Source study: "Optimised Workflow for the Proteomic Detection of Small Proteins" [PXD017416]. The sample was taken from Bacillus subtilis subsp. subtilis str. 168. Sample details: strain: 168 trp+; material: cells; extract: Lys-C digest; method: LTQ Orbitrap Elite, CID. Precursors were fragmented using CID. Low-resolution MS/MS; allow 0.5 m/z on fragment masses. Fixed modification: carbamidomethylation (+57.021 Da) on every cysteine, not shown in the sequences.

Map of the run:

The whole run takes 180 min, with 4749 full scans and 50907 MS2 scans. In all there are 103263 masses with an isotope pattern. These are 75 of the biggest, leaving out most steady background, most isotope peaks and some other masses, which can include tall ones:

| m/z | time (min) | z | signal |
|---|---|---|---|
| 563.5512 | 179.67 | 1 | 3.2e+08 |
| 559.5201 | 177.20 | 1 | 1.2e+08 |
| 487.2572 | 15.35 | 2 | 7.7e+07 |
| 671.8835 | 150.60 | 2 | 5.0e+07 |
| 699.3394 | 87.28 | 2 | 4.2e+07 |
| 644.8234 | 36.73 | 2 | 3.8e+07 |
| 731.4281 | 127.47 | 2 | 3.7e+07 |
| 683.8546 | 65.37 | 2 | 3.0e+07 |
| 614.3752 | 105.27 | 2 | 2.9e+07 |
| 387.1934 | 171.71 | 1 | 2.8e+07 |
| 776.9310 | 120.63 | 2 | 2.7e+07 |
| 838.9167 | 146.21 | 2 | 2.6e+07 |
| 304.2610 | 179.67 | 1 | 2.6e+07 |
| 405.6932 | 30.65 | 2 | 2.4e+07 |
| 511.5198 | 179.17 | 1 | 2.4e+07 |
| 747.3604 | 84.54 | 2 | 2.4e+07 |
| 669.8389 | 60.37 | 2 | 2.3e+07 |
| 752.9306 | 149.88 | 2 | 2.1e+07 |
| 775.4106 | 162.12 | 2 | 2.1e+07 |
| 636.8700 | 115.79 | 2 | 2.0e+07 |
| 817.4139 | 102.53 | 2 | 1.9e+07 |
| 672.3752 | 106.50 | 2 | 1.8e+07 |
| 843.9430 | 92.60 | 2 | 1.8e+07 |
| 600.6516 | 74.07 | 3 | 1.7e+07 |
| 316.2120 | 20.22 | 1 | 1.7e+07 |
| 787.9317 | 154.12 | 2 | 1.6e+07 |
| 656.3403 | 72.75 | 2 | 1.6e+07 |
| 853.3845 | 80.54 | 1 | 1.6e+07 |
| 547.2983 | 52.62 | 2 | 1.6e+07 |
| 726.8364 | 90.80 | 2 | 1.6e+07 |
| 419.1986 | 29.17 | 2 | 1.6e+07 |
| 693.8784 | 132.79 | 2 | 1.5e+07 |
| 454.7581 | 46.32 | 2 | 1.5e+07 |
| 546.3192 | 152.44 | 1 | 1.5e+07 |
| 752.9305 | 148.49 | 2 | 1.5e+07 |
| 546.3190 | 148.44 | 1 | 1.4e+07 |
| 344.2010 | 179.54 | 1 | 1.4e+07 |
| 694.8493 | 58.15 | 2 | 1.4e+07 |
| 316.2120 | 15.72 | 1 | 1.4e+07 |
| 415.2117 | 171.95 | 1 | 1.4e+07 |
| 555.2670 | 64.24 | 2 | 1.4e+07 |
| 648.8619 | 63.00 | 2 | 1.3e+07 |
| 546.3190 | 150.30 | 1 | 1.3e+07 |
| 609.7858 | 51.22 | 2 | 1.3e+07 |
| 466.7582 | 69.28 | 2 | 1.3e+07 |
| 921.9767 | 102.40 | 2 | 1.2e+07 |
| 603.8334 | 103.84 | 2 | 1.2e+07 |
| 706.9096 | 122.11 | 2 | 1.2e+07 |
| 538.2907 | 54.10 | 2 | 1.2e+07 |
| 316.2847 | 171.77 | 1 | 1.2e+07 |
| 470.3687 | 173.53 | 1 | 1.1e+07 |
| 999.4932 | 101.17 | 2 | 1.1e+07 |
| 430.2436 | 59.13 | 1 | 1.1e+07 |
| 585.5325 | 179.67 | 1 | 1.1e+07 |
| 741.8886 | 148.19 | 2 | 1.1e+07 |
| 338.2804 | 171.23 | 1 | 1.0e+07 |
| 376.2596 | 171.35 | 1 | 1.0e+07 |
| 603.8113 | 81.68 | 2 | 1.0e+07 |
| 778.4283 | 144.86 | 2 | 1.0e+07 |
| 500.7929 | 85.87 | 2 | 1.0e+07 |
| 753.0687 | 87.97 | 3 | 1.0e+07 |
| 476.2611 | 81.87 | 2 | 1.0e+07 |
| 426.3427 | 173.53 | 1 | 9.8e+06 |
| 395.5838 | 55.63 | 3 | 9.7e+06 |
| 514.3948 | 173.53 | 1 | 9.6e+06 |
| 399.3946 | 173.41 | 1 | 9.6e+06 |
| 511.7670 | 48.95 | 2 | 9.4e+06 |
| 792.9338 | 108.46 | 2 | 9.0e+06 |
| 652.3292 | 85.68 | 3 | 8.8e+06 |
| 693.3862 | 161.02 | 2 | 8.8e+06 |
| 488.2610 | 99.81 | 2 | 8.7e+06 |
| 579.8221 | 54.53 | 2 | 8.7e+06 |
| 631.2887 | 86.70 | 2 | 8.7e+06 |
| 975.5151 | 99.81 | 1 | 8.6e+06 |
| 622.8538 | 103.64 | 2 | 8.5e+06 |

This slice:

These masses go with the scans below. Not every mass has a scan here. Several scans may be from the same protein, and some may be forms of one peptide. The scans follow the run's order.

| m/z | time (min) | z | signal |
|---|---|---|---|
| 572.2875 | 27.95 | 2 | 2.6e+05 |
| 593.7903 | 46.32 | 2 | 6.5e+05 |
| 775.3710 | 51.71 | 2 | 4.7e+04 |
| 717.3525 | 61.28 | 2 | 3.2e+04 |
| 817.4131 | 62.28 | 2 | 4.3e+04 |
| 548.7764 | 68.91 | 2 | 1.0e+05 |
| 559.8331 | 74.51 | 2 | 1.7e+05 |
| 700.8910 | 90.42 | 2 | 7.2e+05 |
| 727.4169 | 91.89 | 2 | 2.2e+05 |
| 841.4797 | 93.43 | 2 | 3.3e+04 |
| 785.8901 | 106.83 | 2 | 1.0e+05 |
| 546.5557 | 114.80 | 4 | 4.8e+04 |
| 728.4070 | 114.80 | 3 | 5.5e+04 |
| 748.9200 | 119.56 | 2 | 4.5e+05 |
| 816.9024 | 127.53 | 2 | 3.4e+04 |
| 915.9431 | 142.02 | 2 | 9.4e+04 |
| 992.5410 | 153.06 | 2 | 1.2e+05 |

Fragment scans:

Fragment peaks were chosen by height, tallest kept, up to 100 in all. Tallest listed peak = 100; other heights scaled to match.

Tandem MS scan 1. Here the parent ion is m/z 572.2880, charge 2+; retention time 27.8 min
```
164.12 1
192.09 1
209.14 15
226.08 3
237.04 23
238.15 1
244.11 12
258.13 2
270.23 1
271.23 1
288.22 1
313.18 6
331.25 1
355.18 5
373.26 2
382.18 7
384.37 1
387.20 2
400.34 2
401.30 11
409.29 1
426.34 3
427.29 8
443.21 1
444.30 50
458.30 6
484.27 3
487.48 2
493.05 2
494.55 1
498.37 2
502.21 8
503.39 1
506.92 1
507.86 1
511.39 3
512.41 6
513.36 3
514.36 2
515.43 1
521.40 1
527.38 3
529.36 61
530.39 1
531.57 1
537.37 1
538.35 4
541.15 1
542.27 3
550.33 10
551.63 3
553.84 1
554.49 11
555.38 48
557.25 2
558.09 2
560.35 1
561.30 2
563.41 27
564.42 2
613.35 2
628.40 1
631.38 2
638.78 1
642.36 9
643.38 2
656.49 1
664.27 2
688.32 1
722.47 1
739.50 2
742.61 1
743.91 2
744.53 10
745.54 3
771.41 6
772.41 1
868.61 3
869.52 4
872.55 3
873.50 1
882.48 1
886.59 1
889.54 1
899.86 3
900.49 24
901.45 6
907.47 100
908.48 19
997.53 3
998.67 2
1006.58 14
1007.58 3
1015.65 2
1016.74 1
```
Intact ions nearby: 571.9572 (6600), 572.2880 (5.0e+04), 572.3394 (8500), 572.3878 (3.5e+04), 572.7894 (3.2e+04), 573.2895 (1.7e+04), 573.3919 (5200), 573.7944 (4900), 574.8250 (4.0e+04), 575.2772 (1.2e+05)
Proposed peptides:
#1 HVYLEEEPK, 0.99
From: Cell shape-determining protein Mbl (mbl, P39751)
Identified fragments: 209.14 (a2); 237.04 (b2); 244.11 (y2); 355.18 (y3-H2O); 382.18 (b3-H2O); 484.27 (y4-H2O); 502.21 (y4); 503.39 (y4 M+1); 513.36 (b4); 514.36 (b4 M+1); 563.41 (precursor-H2O^2); 631.38 (y5); 642.36 (b5); 643.38 (b5 M+1); 744.53 (y6); 745.54 (y6 M+1); 771.41 (b6); 772.41 (b6 M+1); 900.49 (b7); 901.45 (b7 M+1); 907.47 (y7); 908.48 (y7 M+1); 997.53 (b8); 998.67 (b8 M+1); 1006.58 (y8); 1007.58 (y8 M+1)

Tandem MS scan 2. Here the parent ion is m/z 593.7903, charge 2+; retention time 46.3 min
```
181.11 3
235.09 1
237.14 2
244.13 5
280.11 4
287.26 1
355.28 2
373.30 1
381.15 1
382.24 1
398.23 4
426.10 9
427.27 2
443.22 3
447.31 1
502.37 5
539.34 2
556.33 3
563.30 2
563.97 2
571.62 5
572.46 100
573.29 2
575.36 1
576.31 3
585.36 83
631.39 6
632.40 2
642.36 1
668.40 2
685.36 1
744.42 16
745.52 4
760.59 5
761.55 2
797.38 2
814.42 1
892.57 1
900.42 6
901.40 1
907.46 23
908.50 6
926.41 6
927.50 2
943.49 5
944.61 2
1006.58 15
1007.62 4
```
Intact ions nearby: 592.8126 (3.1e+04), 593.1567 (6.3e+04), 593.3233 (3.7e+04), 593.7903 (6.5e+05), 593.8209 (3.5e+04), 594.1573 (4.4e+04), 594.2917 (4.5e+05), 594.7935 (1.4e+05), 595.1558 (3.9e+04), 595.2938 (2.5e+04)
Compared with scan 1, this peptide measures about 43.00 Da heavier. Recurring here: that scan's y2, y4, y5, y6, y7 and y8. Shifted by that mass: scan 1's b2 to 280.11, b4 to 556.33, b5 to 685.36, b6 to 814.42, b7 to 943.49.
Proposed peptides:
#1 (carb)-HVYLEEEPK, 0.90
From: Cell shape-determining protein Mbl (mbl, P39751)
Identified fragments: 181.11 (b1); 244.13 (y2); 280.11 (b2); 355.28 (y3-H2O); 373.30 (y3); 443.22 (b3); 502.37 (y4); 556.33 (b4); 631.39 (y5); 632.40 (y5 M+1); 685.36 (b5); 744.42 (y6); 745.52 (y6 M+1); 797.38 (b6-NH3); 814.42 (b6); 907.46 (y7); 908.50 (y7 M+1); 926.41 (b7-NH3); 927.50 (b7-NH3 M+1); 943.49 (b7); 944.61 (b7 M+1); 1006.58 (y8); 1007.62 (y8 M+1)

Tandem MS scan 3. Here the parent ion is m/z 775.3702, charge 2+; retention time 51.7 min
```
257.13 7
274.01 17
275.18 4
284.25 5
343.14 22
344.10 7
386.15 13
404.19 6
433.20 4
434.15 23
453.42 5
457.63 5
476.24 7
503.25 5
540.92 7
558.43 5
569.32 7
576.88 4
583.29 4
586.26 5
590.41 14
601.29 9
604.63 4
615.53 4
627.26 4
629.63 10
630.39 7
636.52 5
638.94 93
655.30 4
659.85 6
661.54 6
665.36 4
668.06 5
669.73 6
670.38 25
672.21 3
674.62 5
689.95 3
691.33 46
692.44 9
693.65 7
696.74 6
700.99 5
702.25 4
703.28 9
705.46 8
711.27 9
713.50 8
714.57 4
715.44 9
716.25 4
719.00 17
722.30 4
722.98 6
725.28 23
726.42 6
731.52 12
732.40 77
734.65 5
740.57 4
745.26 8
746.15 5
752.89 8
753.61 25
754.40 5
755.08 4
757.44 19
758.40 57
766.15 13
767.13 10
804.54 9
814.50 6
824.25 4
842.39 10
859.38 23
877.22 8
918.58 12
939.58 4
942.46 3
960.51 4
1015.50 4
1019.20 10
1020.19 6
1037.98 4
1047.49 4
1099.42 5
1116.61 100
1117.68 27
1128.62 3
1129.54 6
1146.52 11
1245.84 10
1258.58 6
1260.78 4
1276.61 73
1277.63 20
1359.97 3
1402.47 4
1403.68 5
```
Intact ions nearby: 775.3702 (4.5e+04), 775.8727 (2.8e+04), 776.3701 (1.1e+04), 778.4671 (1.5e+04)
Proposed peptides:
#1 ICCPTNITSVEQK, 0.99
From: Cell shape-determining protein Mbl (mbl, P39751)
Identified fragments: 274.01 (b2); 275.18 (y2); 386.15 (y3-H2O); 404.19 (y3); 434.15 (b3); 590.41 (y5); 638.94 (y11^2); 691.33 (y6); 692.44 (y6 M+1); 719.00 (y12^2); 804.54 (y7); 842.39 (b7-NH3); 859.38 (b7); 918.58 (y8); 942.46 (b8-H2O); 960.51 (b8); 1047.49 (b9); 1116.61 (y10); 1117.68 (y10 M+1); 1129.54 (b10-NH3); 1146.52 (b10); 1276.61 (y11); 1277.63 (y11 M+1); 1403.68 (b12)

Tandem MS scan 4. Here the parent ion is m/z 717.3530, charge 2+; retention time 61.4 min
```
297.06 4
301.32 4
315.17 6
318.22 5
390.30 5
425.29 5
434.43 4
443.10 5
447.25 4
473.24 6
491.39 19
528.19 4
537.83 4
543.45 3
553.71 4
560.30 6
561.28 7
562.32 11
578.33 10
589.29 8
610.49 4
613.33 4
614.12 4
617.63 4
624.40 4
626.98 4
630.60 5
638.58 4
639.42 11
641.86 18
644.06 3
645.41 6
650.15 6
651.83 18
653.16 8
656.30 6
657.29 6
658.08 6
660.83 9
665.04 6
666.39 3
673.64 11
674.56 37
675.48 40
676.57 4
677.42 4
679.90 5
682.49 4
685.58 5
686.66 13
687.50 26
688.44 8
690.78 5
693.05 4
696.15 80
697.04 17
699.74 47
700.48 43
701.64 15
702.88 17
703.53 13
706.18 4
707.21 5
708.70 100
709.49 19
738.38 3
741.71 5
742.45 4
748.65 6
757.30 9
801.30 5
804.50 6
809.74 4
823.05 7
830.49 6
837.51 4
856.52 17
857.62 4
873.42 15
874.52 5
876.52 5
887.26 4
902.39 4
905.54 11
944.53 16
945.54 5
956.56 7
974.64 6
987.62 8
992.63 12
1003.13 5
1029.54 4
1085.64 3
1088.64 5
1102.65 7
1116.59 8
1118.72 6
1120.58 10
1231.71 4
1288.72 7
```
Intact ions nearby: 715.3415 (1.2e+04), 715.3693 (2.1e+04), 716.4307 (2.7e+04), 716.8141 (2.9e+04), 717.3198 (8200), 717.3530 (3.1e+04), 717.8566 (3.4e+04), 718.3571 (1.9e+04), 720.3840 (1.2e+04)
Proposed peptides:
#1 (carb)-ICNRVAVMENGK, 0.65
From: Methionine import ATP-binding protein MetN (metN, O32169), if the peptide is right
Identified fragments: 318.22 (y3); 447.25 (y4); 560.30 (y5-H2O); 561.28 (y5-NH3); 578.33 (y5); 639.42 (y11^2); 708.70 (precursor-H2O^2); 757.30 (b6); 830.49 (y8-NH3); 856.52 (b7); 857.62 (b7 M+1); 987.62 (b8); 1116.59 (b9)

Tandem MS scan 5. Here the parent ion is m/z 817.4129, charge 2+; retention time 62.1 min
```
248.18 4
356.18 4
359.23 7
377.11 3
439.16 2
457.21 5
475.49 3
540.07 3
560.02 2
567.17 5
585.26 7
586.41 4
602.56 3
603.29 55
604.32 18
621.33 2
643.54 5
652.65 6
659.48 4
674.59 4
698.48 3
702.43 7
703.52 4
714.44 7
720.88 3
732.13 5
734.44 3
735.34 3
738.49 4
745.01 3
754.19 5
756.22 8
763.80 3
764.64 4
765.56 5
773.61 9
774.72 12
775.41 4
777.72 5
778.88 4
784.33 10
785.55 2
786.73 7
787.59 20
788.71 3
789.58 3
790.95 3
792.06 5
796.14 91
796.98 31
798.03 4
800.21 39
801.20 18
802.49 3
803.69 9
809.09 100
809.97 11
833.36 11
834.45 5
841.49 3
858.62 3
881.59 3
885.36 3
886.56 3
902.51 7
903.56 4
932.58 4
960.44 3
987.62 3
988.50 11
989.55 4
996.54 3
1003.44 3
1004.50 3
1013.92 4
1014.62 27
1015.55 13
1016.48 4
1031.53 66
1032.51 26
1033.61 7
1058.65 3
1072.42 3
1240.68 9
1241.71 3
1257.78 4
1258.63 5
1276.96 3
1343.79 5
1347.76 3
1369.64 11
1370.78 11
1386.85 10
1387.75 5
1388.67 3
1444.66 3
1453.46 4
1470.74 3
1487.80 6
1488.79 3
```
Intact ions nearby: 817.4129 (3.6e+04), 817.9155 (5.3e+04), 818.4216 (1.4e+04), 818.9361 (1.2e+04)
Proposed peptides:
#1 (carb)-RFVQQVTEPEETK, 0.60
From: Methionine import ATP-binding protein MetN (metN, O32169), if the peptide is right
Identified fragments: 248.18 (y2); 359.23 (y3-H2O); 377.11 (y3); 585.26 (y5-H2O); 603.29 (y5); 604.32 (y5 M+1); 702.43 (b5); 784.33 (b6-NH3); 833.36 (y7); 834.45 (y7 M+1); 885.36 (b7-NH3); 902.51 (b7); 903.56 (b7 M+1); 1014.62 (b8-NH3); 1015.55 (b8-NH3 M+1); 1031.53 (b8); 1032.51 (b8 M+1); 1240.68 (b10-NH3); 1241.71 (b10-NH3 M+1); 1369.64 (b11-NH3); 1370.78 (b11-NH3 M+1); 1386.85 (b11); 1387.75 (b11 M+1); 1470.74 (b12-NH3); 1487.80 (b12); 1488.79 (b12 M+1)

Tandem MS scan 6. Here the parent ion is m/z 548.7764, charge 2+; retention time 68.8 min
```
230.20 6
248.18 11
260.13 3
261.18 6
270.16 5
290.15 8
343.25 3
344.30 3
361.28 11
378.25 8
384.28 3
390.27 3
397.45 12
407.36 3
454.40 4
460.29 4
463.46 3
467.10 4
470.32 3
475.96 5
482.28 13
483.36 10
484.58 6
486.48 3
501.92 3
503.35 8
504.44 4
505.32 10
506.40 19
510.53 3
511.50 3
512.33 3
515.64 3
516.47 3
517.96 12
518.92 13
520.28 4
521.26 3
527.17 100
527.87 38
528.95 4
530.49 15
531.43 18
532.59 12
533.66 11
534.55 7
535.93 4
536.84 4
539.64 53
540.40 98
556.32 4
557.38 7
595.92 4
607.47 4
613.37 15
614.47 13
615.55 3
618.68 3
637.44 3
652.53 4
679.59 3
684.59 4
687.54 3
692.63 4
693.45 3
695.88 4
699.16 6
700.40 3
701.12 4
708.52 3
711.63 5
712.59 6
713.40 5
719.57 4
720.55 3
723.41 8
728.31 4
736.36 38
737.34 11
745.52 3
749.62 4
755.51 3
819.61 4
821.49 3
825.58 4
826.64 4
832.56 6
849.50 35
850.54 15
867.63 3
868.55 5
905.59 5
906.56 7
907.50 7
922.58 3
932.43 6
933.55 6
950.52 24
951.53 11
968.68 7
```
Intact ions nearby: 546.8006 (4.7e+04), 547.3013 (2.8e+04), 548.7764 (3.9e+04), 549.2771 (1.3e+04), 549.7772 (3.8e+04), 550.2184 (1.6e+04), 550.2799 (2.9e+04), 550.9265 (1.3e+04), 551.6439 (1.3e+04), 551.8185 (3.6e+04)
Proposed peptides:
#1 (carb)-MERFEITK, 0.70
From: Molybdopterin synthase catalytic subunit (moaE, O31705), if the peptide is right
Identified fragments: 230.20 (y2-H2O); 248.18 (y2); 343.25 (y3-H2O); 344.30 (y3-NH3); 361.28 (y3); 397.45 (y6^2); 460.29 (b3); 539.64 (precursor-H2O^2); 637.44 (y5); 736.36 (b5); 737.34 (b5 M+1); 849.50 (b6); 850.54 (b6 M+1); 922.58 (y7); 932.43 (b7-H2O); 950.52 (b7); 951.53 (b7 M+1)

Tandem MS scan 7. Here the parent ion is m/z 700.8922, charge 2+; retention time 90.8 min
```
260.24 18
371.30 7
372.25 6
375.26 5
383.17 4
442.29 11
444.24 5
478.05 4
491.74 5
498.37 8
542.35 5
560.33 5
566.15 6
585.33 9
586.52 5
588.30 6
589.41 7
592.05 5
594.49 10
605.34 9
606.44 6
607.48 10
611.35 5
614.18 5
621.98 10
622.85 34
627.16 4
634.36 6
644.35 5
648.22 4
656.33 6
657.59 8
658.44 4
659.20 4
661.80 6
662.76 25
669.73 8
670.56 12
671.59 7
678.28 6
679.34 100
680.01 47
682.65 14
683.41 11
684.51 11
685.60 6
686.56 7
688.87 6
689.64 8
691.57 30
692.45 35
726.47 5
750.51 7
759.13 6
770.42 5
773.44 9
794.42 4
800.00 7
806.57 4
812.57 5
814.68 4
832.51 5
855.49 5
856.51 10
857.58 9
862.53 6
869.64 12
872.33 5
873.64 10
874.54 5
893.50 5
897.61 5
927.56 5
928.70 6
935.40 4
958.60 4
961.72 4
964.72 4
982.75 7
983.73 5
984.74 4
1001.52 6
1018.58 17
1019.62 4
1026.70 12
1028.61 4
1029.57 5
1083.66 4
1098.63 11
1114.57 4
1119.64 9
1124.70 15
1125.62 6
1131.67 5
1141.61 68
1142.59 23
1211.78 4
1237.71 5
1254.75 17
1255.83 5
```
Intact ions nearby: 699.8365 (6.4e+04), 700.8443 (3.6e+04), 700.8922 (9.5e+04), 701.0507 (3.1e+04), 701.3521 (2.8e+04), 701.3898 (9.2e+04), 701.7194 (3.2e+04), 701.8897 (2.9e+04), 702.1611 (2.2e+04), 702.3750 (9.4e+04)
Proposed peptides:
#1 (carb)-LLIGERTAEDIK, 0.85
From: Cell shape-determining protein Mbl (mbl, P39751)
Identified fragments: 260.24 (y2); 375.26 (y3); 622.85 (y11^2); 691.57 (precursor-H2O^2); 832.51 (y7); 897.61 (b8); 1001.52 (y9-NH3); 1018.58 (y9); 1019.62 (y9 M+1); 1026.70 (b9); 1114.57 (y10-NH3); 1124.70 (b10-NH3); 1125.62 (b10-NH3 M+1); 1131.67 (y10); 1141.61 (b10); 1142.59 (b10 M+1); 1237.71 (b11-NH3); 1254.75 (b11); 1255.83 (b11 M+1)

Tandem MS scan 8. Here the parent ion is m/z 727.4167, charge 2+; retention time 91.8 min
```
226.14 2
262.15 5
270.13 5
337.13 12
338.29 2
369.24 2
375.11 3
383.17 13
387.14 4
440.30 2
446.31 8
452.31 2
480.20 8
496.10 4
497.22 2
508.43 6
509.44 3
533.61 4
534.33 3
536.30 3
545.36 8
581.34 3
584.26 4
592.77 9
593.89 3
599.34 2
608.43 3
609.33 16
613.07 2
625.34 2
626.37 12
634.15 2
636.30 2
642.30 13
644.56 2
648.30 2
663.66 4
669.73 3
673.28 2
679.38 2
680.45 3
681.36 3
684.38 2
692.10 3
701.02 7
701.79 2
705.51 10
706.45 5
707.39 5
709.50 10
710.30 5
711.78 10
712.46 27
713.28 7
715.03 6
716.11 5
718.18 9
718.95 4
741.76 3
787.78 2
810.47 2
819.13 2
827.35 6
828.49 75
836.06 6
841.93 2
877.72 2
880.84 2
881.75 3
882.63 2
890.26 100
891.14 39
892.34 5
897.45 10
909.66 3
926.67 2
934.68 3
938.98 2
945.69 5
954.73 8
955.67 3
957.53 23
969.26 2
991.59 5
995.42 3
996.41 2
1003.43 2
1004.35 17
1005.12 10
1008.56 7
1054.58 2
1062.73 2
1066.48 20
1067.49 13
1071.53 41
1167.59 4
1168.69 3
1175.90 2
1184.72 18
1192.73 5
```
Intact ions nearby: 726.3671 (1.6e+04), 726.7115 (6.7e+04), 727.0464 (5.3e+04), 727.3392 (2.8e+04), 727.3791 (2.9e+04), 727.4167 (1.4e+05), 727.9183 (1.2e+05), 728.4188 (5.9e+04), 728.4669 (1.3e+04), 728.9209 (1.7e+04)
Proposed peptides:
#1 GIVLNEPSVVALDK, 0.99
From: Cell shape-determining protein Mbl (mbl, P39751)
Identified fragments: 262.15 (y2); 270.13 (b3); 383.17 (b4); 446.31 (y4); 480.20 (b5-NH3); 545.36 (y5); 592.77 (y11^2); 608.43 (b6-H2O); 609.33 (b6-NH3); 626.37 (b6); 642.30 (y12^2); 644.56 (y6); 705.51 (b7-H2O); 828.49 (y8); 909.66 (b9); 957.53 (y9); 991.59 (b10-NH3); 1008.56 (b10); 1054.58 (y10-NH3); 1071.53 (y10); 1167.59 (y11-NH3); 1168.69 (y11-NH3 M+1); 1184.72 (y11); 1192.73 (b12)

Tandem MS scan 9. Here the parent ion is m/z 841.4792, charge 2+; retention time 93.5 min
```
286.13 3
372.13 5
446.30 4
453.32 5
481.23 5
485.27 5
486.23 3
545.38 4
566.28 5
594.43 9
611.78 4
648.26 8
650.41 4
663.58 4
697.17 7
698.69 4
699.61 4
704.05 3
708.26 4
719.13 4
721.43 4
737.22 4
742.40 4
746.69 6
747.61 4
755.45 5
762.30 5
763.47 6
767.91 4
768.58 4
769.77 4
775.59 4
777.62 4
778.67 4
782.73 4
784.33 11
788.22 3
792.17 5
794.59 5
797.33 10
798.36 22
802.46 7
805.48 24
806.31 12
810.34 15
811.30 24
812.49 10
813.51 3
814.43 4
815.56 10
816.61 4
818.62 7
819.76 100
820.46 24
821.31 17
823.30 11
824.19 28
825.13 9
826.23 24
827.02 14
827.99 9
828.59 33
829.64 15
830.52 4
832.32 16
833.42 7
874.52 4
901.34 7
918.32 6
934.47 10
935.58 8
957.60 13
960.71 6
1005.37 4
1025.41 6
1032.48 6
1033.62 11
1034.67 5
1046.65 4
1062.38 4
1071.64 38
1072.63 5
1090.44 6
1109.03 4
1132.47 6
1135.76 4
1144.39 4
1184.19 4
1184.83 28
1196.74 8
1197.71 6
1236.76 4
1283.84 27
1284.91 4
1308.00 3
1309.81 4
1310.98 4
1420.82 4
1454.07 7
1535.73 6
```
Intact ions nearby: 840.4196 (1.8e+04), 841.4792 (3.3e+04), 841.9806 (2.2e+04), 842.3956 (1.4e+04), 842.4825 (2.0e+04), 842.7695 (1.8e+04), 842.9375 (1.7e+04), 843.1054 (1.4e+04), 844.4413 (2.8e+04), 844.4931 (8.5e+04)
Compared with scan 8, this peptide measures about 228.12 Da heavier. Recurring here: that scan's y4, y5, y8, y9, y10 and y11. Shifted by that mass: scan 8's b10 to 1236.76 (b12 here), b12 to 1420.82 (b14 here).
Proposed peptides:
#1 (carb)-GKGIVLNEPSVVALDK, 0.80
#2 GK(carb)GIVLNEPSVVALDK, 0.10
From: Cell shape-determining protein Mbl (mbl, P39751)
Identified fragments, assuming the first: 446.30 (y4); 545.38 (y5); 594.43 (b6-NH3); 828.59 (y8); 829.64 (y8 M+1); 832.32 (precursor-H2O^2); 957.60 (y9); 1071.64 (y10); 1072.63 (y10 M+1); 1184.83 (y11); 1236.76 (b12); 1283.84 (y12); 1284.91 (y12 M+1); 1420.82 (b14)

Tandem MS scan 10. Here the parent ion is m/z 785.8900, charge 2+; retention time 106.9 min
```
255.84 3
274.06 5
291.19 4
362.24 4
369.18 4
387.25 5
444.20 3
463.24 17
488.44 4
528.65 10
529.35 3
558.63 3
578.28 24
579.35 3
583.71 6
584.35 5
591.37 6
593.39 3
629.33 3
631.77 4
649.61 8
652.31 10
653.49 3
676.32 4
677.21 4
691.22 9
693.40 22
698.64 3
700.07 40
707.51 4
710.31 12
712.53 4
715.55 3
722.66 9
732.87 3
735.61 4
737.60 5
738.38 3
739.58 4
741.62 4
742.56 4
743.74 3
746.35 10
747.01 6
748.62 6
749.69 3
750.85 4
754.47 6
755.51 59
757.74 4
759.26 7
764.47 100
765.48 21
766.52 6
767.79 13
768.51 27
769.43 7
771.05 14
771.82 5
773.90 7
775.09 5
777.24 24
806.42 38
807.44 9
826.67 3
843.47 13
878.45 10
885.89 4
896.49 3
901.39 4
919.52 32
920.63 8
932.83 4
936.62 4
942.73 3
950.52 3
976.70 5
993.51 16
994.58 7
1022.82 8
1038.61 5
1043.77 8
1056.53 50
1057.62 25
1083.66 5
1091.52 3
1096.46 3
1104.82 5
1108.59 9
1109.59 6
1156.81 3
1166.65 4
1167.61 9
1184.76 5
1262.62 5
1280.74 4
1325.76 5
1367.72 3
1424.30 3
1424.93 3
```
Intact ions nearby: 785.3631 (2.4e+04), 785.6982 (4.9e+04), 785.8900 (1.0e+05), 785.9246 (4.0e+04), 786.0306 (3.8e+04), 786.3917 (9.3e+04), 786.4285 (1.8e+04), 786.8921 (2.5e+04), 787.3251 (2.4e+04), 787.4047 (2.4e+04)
Proposed peptides:
#1 (carb)-ETLQHLLDDTASGK, 0.85
From: Methionine import ATP-binding protein MetN (metN, O32169)
Identified fragments: 274.06 (b2); 291.19 (y3); 362.24 (y4); 369.18 (b3-H2O); 387.25 (b3); 463.24 (y5); 528.65 (y10^2); 578.28 (y6); 579.35 (y6 M+1); 649.61 (y12^2); 652.31 (b5); 653.49 (b5 M+1); 676.32 (y7-NH3); 693.40 (y7); 700.07 (y13^2); 806.42 (y8); 807.44 (y8 M+1); 878.45 (b7); 901.39 (y9-H2O); 919.52 (y9); 920.63 (y9 M+1); 993.51 (b8); 994.58 (b8 M+1); 1038.61 (y10-H2O); 1056.53 (y10); 1057.62 (y10 M+1); 1091.52 (b9-NH3); 1108.59 (b9); 1109.59 (b9 M+1); 1166.65 (y11-H2O); 1167.61 (y11-NH3); 1262.62 (b11-H2O); 1367.72 (b12)

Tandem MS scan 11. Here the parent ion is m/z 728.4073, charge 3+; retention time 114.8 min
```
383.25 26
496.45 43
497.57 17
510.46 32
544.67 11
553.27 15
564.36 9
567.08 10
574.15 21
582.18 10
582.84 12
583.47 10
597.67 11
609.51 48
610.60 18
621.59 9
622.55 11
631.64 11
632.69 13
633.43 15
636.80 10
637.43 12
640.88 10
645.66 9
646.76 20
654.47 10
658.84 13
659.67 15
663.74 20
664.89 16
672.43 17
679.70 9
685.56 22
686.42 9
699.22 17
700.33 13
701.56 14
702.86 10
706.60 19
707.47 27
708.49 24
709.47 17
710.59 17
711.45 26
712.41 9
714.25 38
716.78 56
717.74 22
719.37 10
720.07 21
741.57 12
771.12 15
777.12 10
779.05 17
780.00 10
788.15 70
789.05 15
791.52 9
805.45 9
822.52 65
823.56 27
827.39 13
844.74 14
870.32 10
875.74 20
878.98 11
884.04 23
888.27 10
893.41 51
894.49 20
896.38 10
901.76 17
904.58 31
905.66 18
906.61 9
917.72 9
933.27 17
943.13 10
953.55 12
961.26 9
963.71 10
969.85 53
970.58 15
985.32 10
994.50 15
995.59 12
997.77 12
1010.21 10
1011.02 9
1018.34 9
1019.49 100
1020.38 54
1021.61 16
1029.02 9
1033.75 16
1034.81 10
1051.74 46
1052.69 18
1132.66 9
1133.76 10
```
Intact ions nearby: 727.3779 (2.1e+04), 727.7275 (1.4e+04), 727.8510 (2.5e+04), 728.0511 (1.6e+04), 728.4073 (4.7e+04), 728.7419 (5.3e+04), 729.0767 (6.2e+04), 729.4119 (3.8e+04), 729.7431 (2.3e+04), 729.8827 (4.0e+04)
Proposed peptides:
#1 MFARDIGIDLGTANVLIHVK, 0.99
From: Cell shape-determining protein Mbl (mbl, P39751)
Identified fragments: 383.25 (y3); 496.45 (y4); 497.57 (y4 M+1); 510.46 (b9^2); 567.08 (b10^2); 582.84 (y11^2); 609.51 (y5); 610.60 (y5 M+1); 788.15 (b15^2); 791.52 (b7); 822.52 (y7); 823.56 (y7 M+1); 844.74 (b16^2); 893.41 (y8); 894.49 (y8 M+1); 904.58 (b8); 905.66 (b8 M+1); 917.72 (y17^2); 969.85 (b18^2); 994.50 (y9); 995.59 (y9 M+1); 1019.49 (b9); 1020.38 (b9 M+1); 1051.74 (y10); 1052.69 (y10 M+1); 1132.66 (b10)

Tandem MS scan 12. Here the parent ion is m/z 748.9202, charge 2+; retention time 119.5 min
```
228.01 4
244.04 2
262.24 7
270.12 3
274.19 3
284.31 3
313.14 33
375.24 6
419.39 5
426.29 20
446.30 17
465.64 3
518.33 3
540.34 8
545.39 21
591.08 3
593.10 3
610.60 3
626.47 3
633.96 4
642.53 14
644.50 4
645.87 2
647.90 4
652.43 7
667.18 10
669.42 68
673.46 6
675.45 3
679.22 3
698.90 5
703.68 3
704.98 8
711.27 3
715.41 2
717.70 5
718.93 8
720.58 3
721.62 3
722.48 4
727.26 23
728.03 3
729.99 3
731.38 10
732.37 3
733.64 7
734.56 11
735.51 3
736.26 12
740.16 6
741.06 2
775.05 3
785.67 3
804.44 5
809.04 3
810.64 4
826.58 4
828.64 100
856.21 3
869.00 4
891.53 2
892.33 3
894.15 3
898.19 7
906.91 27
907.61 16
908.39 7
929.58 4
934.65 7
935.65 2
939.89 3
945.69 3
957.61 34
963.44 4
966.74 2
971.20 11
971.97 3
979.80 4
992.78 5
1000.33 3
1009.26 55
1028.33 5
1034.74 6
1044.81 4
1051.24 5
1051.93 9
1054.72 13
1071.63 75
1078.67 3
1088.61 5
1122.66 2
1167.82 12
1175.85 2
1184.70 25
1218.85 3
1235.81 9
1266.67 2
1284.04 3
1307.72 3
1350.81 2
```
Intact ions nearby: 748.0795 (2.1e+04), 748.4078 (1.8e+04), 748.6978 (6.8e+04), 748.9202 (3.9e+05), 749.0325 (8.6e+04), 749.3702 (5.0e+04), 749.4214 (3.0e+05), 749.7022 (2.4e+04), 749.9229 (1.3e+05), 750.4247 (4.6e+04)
Compared with scan 8, the neutral mass is about 43.01 Da heavier. Recurring here: that scan's y4, y5, y6, y8, y9, y10, y11 and y12^2. Moved by the same mass: that scan's b3 to 313.14, b4 to 426.29, b6 to 669.42, b12 to 1235.81.
Proposed peptides:
#1 (carb)-GIVLNEPSVVALDK, 0.85
From: Cell shape-determining protein Mbl (mbl, P39751)
Identified fragments: 262.24 (y2); 313.14 (b3); 375.24 (y3); 426.29 (b4); 446.30 (y4); 540.34 (b5); 545.39 (y5); 626.47 (y6-H2O); 642.53 (y12^2); 644.50 (y6); 652.43 (b6-NH3); 669.42 (b6); 731.38 (y7); 732.37 (y7 M+1); 828.64 (y8); 934.65 (b9-H2O); 957.61 (y9); 1071.63 (y10); 1122.66 (b11); 1184.70 (y11); 1235.81 (b12); 1350.81 (b13)

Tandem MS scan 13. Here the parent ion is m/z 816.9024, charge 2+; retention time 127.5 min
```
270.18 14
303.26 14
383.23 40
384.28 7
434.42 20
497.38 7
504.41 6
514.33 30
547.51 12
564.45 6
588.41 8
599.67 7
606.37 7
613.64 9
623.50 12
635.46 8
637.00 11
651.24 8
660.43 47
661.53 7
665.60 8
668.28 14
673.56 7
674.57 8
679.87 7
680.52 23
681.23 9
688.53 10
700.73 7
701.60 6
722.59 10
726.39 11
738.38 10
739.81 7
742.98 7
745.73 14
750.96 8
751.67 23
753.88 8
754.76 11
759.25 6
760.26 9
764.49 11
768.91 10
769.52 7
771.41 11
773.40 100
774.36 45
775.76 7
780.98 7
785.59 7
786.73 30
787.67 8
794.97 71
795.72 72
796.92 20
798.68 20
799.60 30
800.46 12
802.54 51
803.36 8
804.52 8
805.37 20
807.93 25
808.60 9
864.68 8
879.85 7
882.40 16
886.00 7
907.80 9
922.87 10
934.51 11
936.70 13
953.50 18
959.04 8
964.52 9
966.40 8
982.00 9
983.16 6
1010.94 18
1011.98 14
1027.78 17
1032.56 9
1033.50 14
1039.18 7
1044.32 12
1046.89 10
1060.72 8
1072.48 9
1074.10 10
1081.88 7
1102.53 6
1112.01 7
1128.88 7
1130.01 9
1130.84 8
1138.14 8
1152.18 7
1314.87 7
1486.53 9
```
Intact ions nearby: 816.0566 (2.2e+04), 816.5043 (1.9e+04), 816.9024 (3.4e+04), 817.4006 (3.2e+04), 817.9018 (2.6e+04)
Proposed peptides:
#1 (carb)-DFQTAYLAGYIAEK, 0.30
From: Uncharacterized protein YdjG (ydjG, O34434), if the peptide is right
Identified fragments: 434.42 (b3); 588.41 (b5-H2O); 606.37 (b5); 623.50 (y5); 680.52 (y6); 751.67 (y7); 769.52 (b6); 807.93 (precursor-H2O^2); 936.70 (b8-NH3); 953.50 (b8); 1027.78 (y9); 1081.88 (y10-NH3)

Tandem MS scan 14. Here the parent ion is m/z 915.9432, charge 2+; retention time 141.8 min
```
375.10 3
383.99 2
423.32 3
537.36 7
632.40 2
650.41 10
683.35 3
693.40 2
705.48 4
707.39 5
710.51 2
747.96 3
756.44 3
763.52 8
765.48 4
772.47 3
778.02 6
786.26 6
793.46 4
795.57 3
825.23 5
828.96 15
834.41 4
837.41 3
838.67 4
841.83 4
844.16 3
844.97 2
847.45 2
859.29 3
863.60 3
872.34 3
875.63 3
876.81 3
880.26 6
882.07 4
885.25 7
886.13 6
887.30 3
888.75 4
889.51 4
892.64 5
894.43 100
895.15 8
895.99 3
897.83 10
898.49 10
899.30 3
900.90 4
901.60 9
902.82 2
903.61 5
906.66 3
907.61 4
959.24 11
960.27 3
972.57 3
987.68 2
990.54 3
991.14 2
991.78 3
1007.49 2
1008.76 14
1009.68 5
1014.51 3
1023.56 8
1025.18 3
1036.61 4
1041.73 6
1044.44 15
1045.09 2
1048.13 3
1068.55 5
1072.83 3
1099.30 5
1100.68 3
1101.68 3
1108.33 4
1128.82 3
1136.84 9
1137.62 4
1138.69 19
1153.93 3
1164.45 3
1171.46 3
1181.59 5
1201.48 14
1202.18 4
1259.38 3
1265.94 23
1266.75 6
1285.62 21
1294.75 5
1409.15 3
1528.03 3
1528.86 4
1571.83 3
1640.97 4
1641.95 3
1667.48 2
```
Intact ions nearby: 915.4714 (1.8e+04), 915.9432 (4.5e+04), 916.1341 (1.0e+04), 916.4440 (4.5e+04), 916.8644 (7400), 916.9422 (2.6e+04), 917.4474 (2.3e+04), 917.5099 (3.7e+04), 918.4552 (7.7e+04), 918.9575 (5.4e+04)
Proposed peptides:
#1 (carb)-MAGDKFDMEILNYIK, 0.90
From: Cell shape-determining protein Mbl (mbl, P39751)
Identified fragments: 423.32 (y3); 537.36 (y4); 632.40 (y5-H2O); 650.41 (y5); 693.40 (b6); 763.52 (y6); 793.46 (y13^2); 828.96 (y14^2); 892.64 (y7); 1023.56 (y8); 1068.55 (b9); 1138.69 (y9); 1164.45 (b10-NH3); 1181.59 (b10); 1285.62 (y10); 1294.75 (b11); 1528.86 (y12); 1571.83 (b13)

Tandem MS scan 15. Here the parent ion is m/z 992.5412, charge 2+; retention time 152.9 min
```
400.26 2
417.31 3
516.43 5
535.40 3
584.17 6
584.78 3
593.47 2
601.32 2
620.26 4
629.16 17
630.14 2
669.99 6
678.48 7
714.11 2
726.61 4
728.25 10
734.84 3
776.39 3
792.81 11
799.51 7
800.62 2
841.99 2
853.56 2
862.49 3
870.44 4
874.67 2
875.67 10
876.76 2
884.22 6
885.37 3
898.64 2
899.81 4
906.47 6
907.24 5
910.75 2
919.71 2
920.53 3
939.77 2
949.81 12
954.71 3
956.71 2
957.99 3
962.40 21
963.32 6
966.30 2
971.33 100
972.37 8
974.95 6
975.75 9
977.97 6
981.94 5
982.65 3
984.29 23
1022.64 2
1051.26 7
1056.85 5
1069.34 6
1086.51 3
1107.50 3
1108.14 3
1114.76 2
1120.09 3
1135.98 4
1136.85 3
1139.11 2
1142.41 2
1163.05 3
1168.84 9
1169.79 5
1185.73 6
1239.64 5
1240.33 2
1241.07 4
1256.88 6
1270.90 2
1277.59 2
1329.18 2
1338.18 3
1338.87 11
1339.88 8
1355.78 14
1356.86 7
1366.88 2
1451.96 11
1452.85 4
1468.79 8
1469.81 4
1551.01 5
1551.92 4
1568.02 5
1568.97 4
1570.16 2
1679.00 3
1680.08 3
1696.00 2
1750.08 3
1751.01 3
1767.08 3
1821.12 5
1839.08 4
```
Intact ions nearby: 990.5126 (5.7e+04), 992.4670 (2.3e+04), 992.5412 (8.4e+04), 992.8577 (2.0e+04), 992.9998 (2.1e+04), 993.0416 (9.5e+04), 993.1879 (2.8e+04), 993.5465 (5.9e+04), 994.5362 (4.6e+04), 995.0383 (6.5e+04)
Proposed peptides:
#1 (carb)-EVEEALRESVAVIVQAAK, 0.85
From: Cell shape-determining protein Mbl (mbl, P39751)
Identified fragments: 400.26 (y4-NH3); 417.31 (y4); 516.43 (y5); 601.32 (b5); 629.16 (y6 or b11^2); 728.25 (y14^2 or y7); 792.81 (y15^2); 799.51 (y8); 800.62 (y8 M+1); 853.56 (b7-NH3); 870.44 (b7); 898.64 (y9); 971.33 (a8); 1086.51 (b9); 1114.76 (y11); 1185.73 (b10); 1239.64 (b11-NH3); 1270.90 (y12); 1355.78 (b12); 1356.86 (b12 M+1); 1366.88 (y13-NH3); 1468.79 (b13); 1469.81 (b13 M+1); 1568.02 (b14); 1568.97 (b14 M+1); 1679.00 (b15-NH3); 1680.08 (b15-NH3 M+1); 1767.08 (b16)

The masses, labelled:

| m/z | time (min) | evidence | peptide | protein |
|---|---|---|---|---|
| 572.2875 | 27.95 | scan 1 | HVYLEEEPK | mbl |
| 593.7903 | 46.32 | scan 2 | (carb)-HVYLEEEPK | mbl |
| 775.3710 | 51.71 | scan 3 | ICCPTNITSVEQK | mbl |
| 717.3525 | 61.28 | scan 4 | (carb)-ICNRVAVMENGK (uncertain) | metN, if the peptide is right |
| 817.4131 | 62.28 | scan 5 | (carb)-RFVQQVTEPEETK (uncertain) | metN, if the peptide is right |
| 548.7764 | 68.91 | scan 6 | (carb)-MERFEITK (uncertain) | moaE, if the peptide is right |
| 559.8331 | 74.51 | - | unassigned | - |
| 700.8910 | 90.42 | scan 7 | (carb)-LLIGERTAEDIK | mbl |
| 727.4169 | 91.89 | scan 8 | GIVLNEPSVVALDK | mbl |
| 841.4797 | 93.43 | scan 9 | (carb)-GKGIVLNEPSVVALDK (site uncertain) | mbl |
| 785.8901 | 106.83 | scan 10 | (carb)-ETLQHLLDDTASGK | metN |
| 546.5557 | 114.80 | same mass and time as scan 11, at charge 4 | MFARDIGIDLGTANVLIHVK | mbl |
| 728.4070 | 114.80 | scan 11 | MFARDIGIDLGTANVLIHVK | mbl |
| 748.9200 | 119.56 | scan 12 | (carb)-GIVLNEPSVVALDK | mbl |
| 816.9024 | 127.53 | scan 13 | (carb)-DFQTAYLAGYIAEK (only a guess) | ydjG, if the peptide is right |
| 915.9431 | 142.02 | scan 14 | (carb)-MAGDKFDMEILNYIK | mbl |
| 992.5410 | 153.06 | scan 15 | (carb)-EVEEALRESVAVIVQAAK | mbl |

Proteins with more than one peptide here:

- Scans 1, 2, 3, 7, 8, 9, 11, 12, 14 and 15: 8 peptides of Cell shape-determining protein Mbl (mbl, P39751). These scans cover residues 1-36, 100-112, 125-133, 177-191, 196-207 and 243-260 of its 333 residues.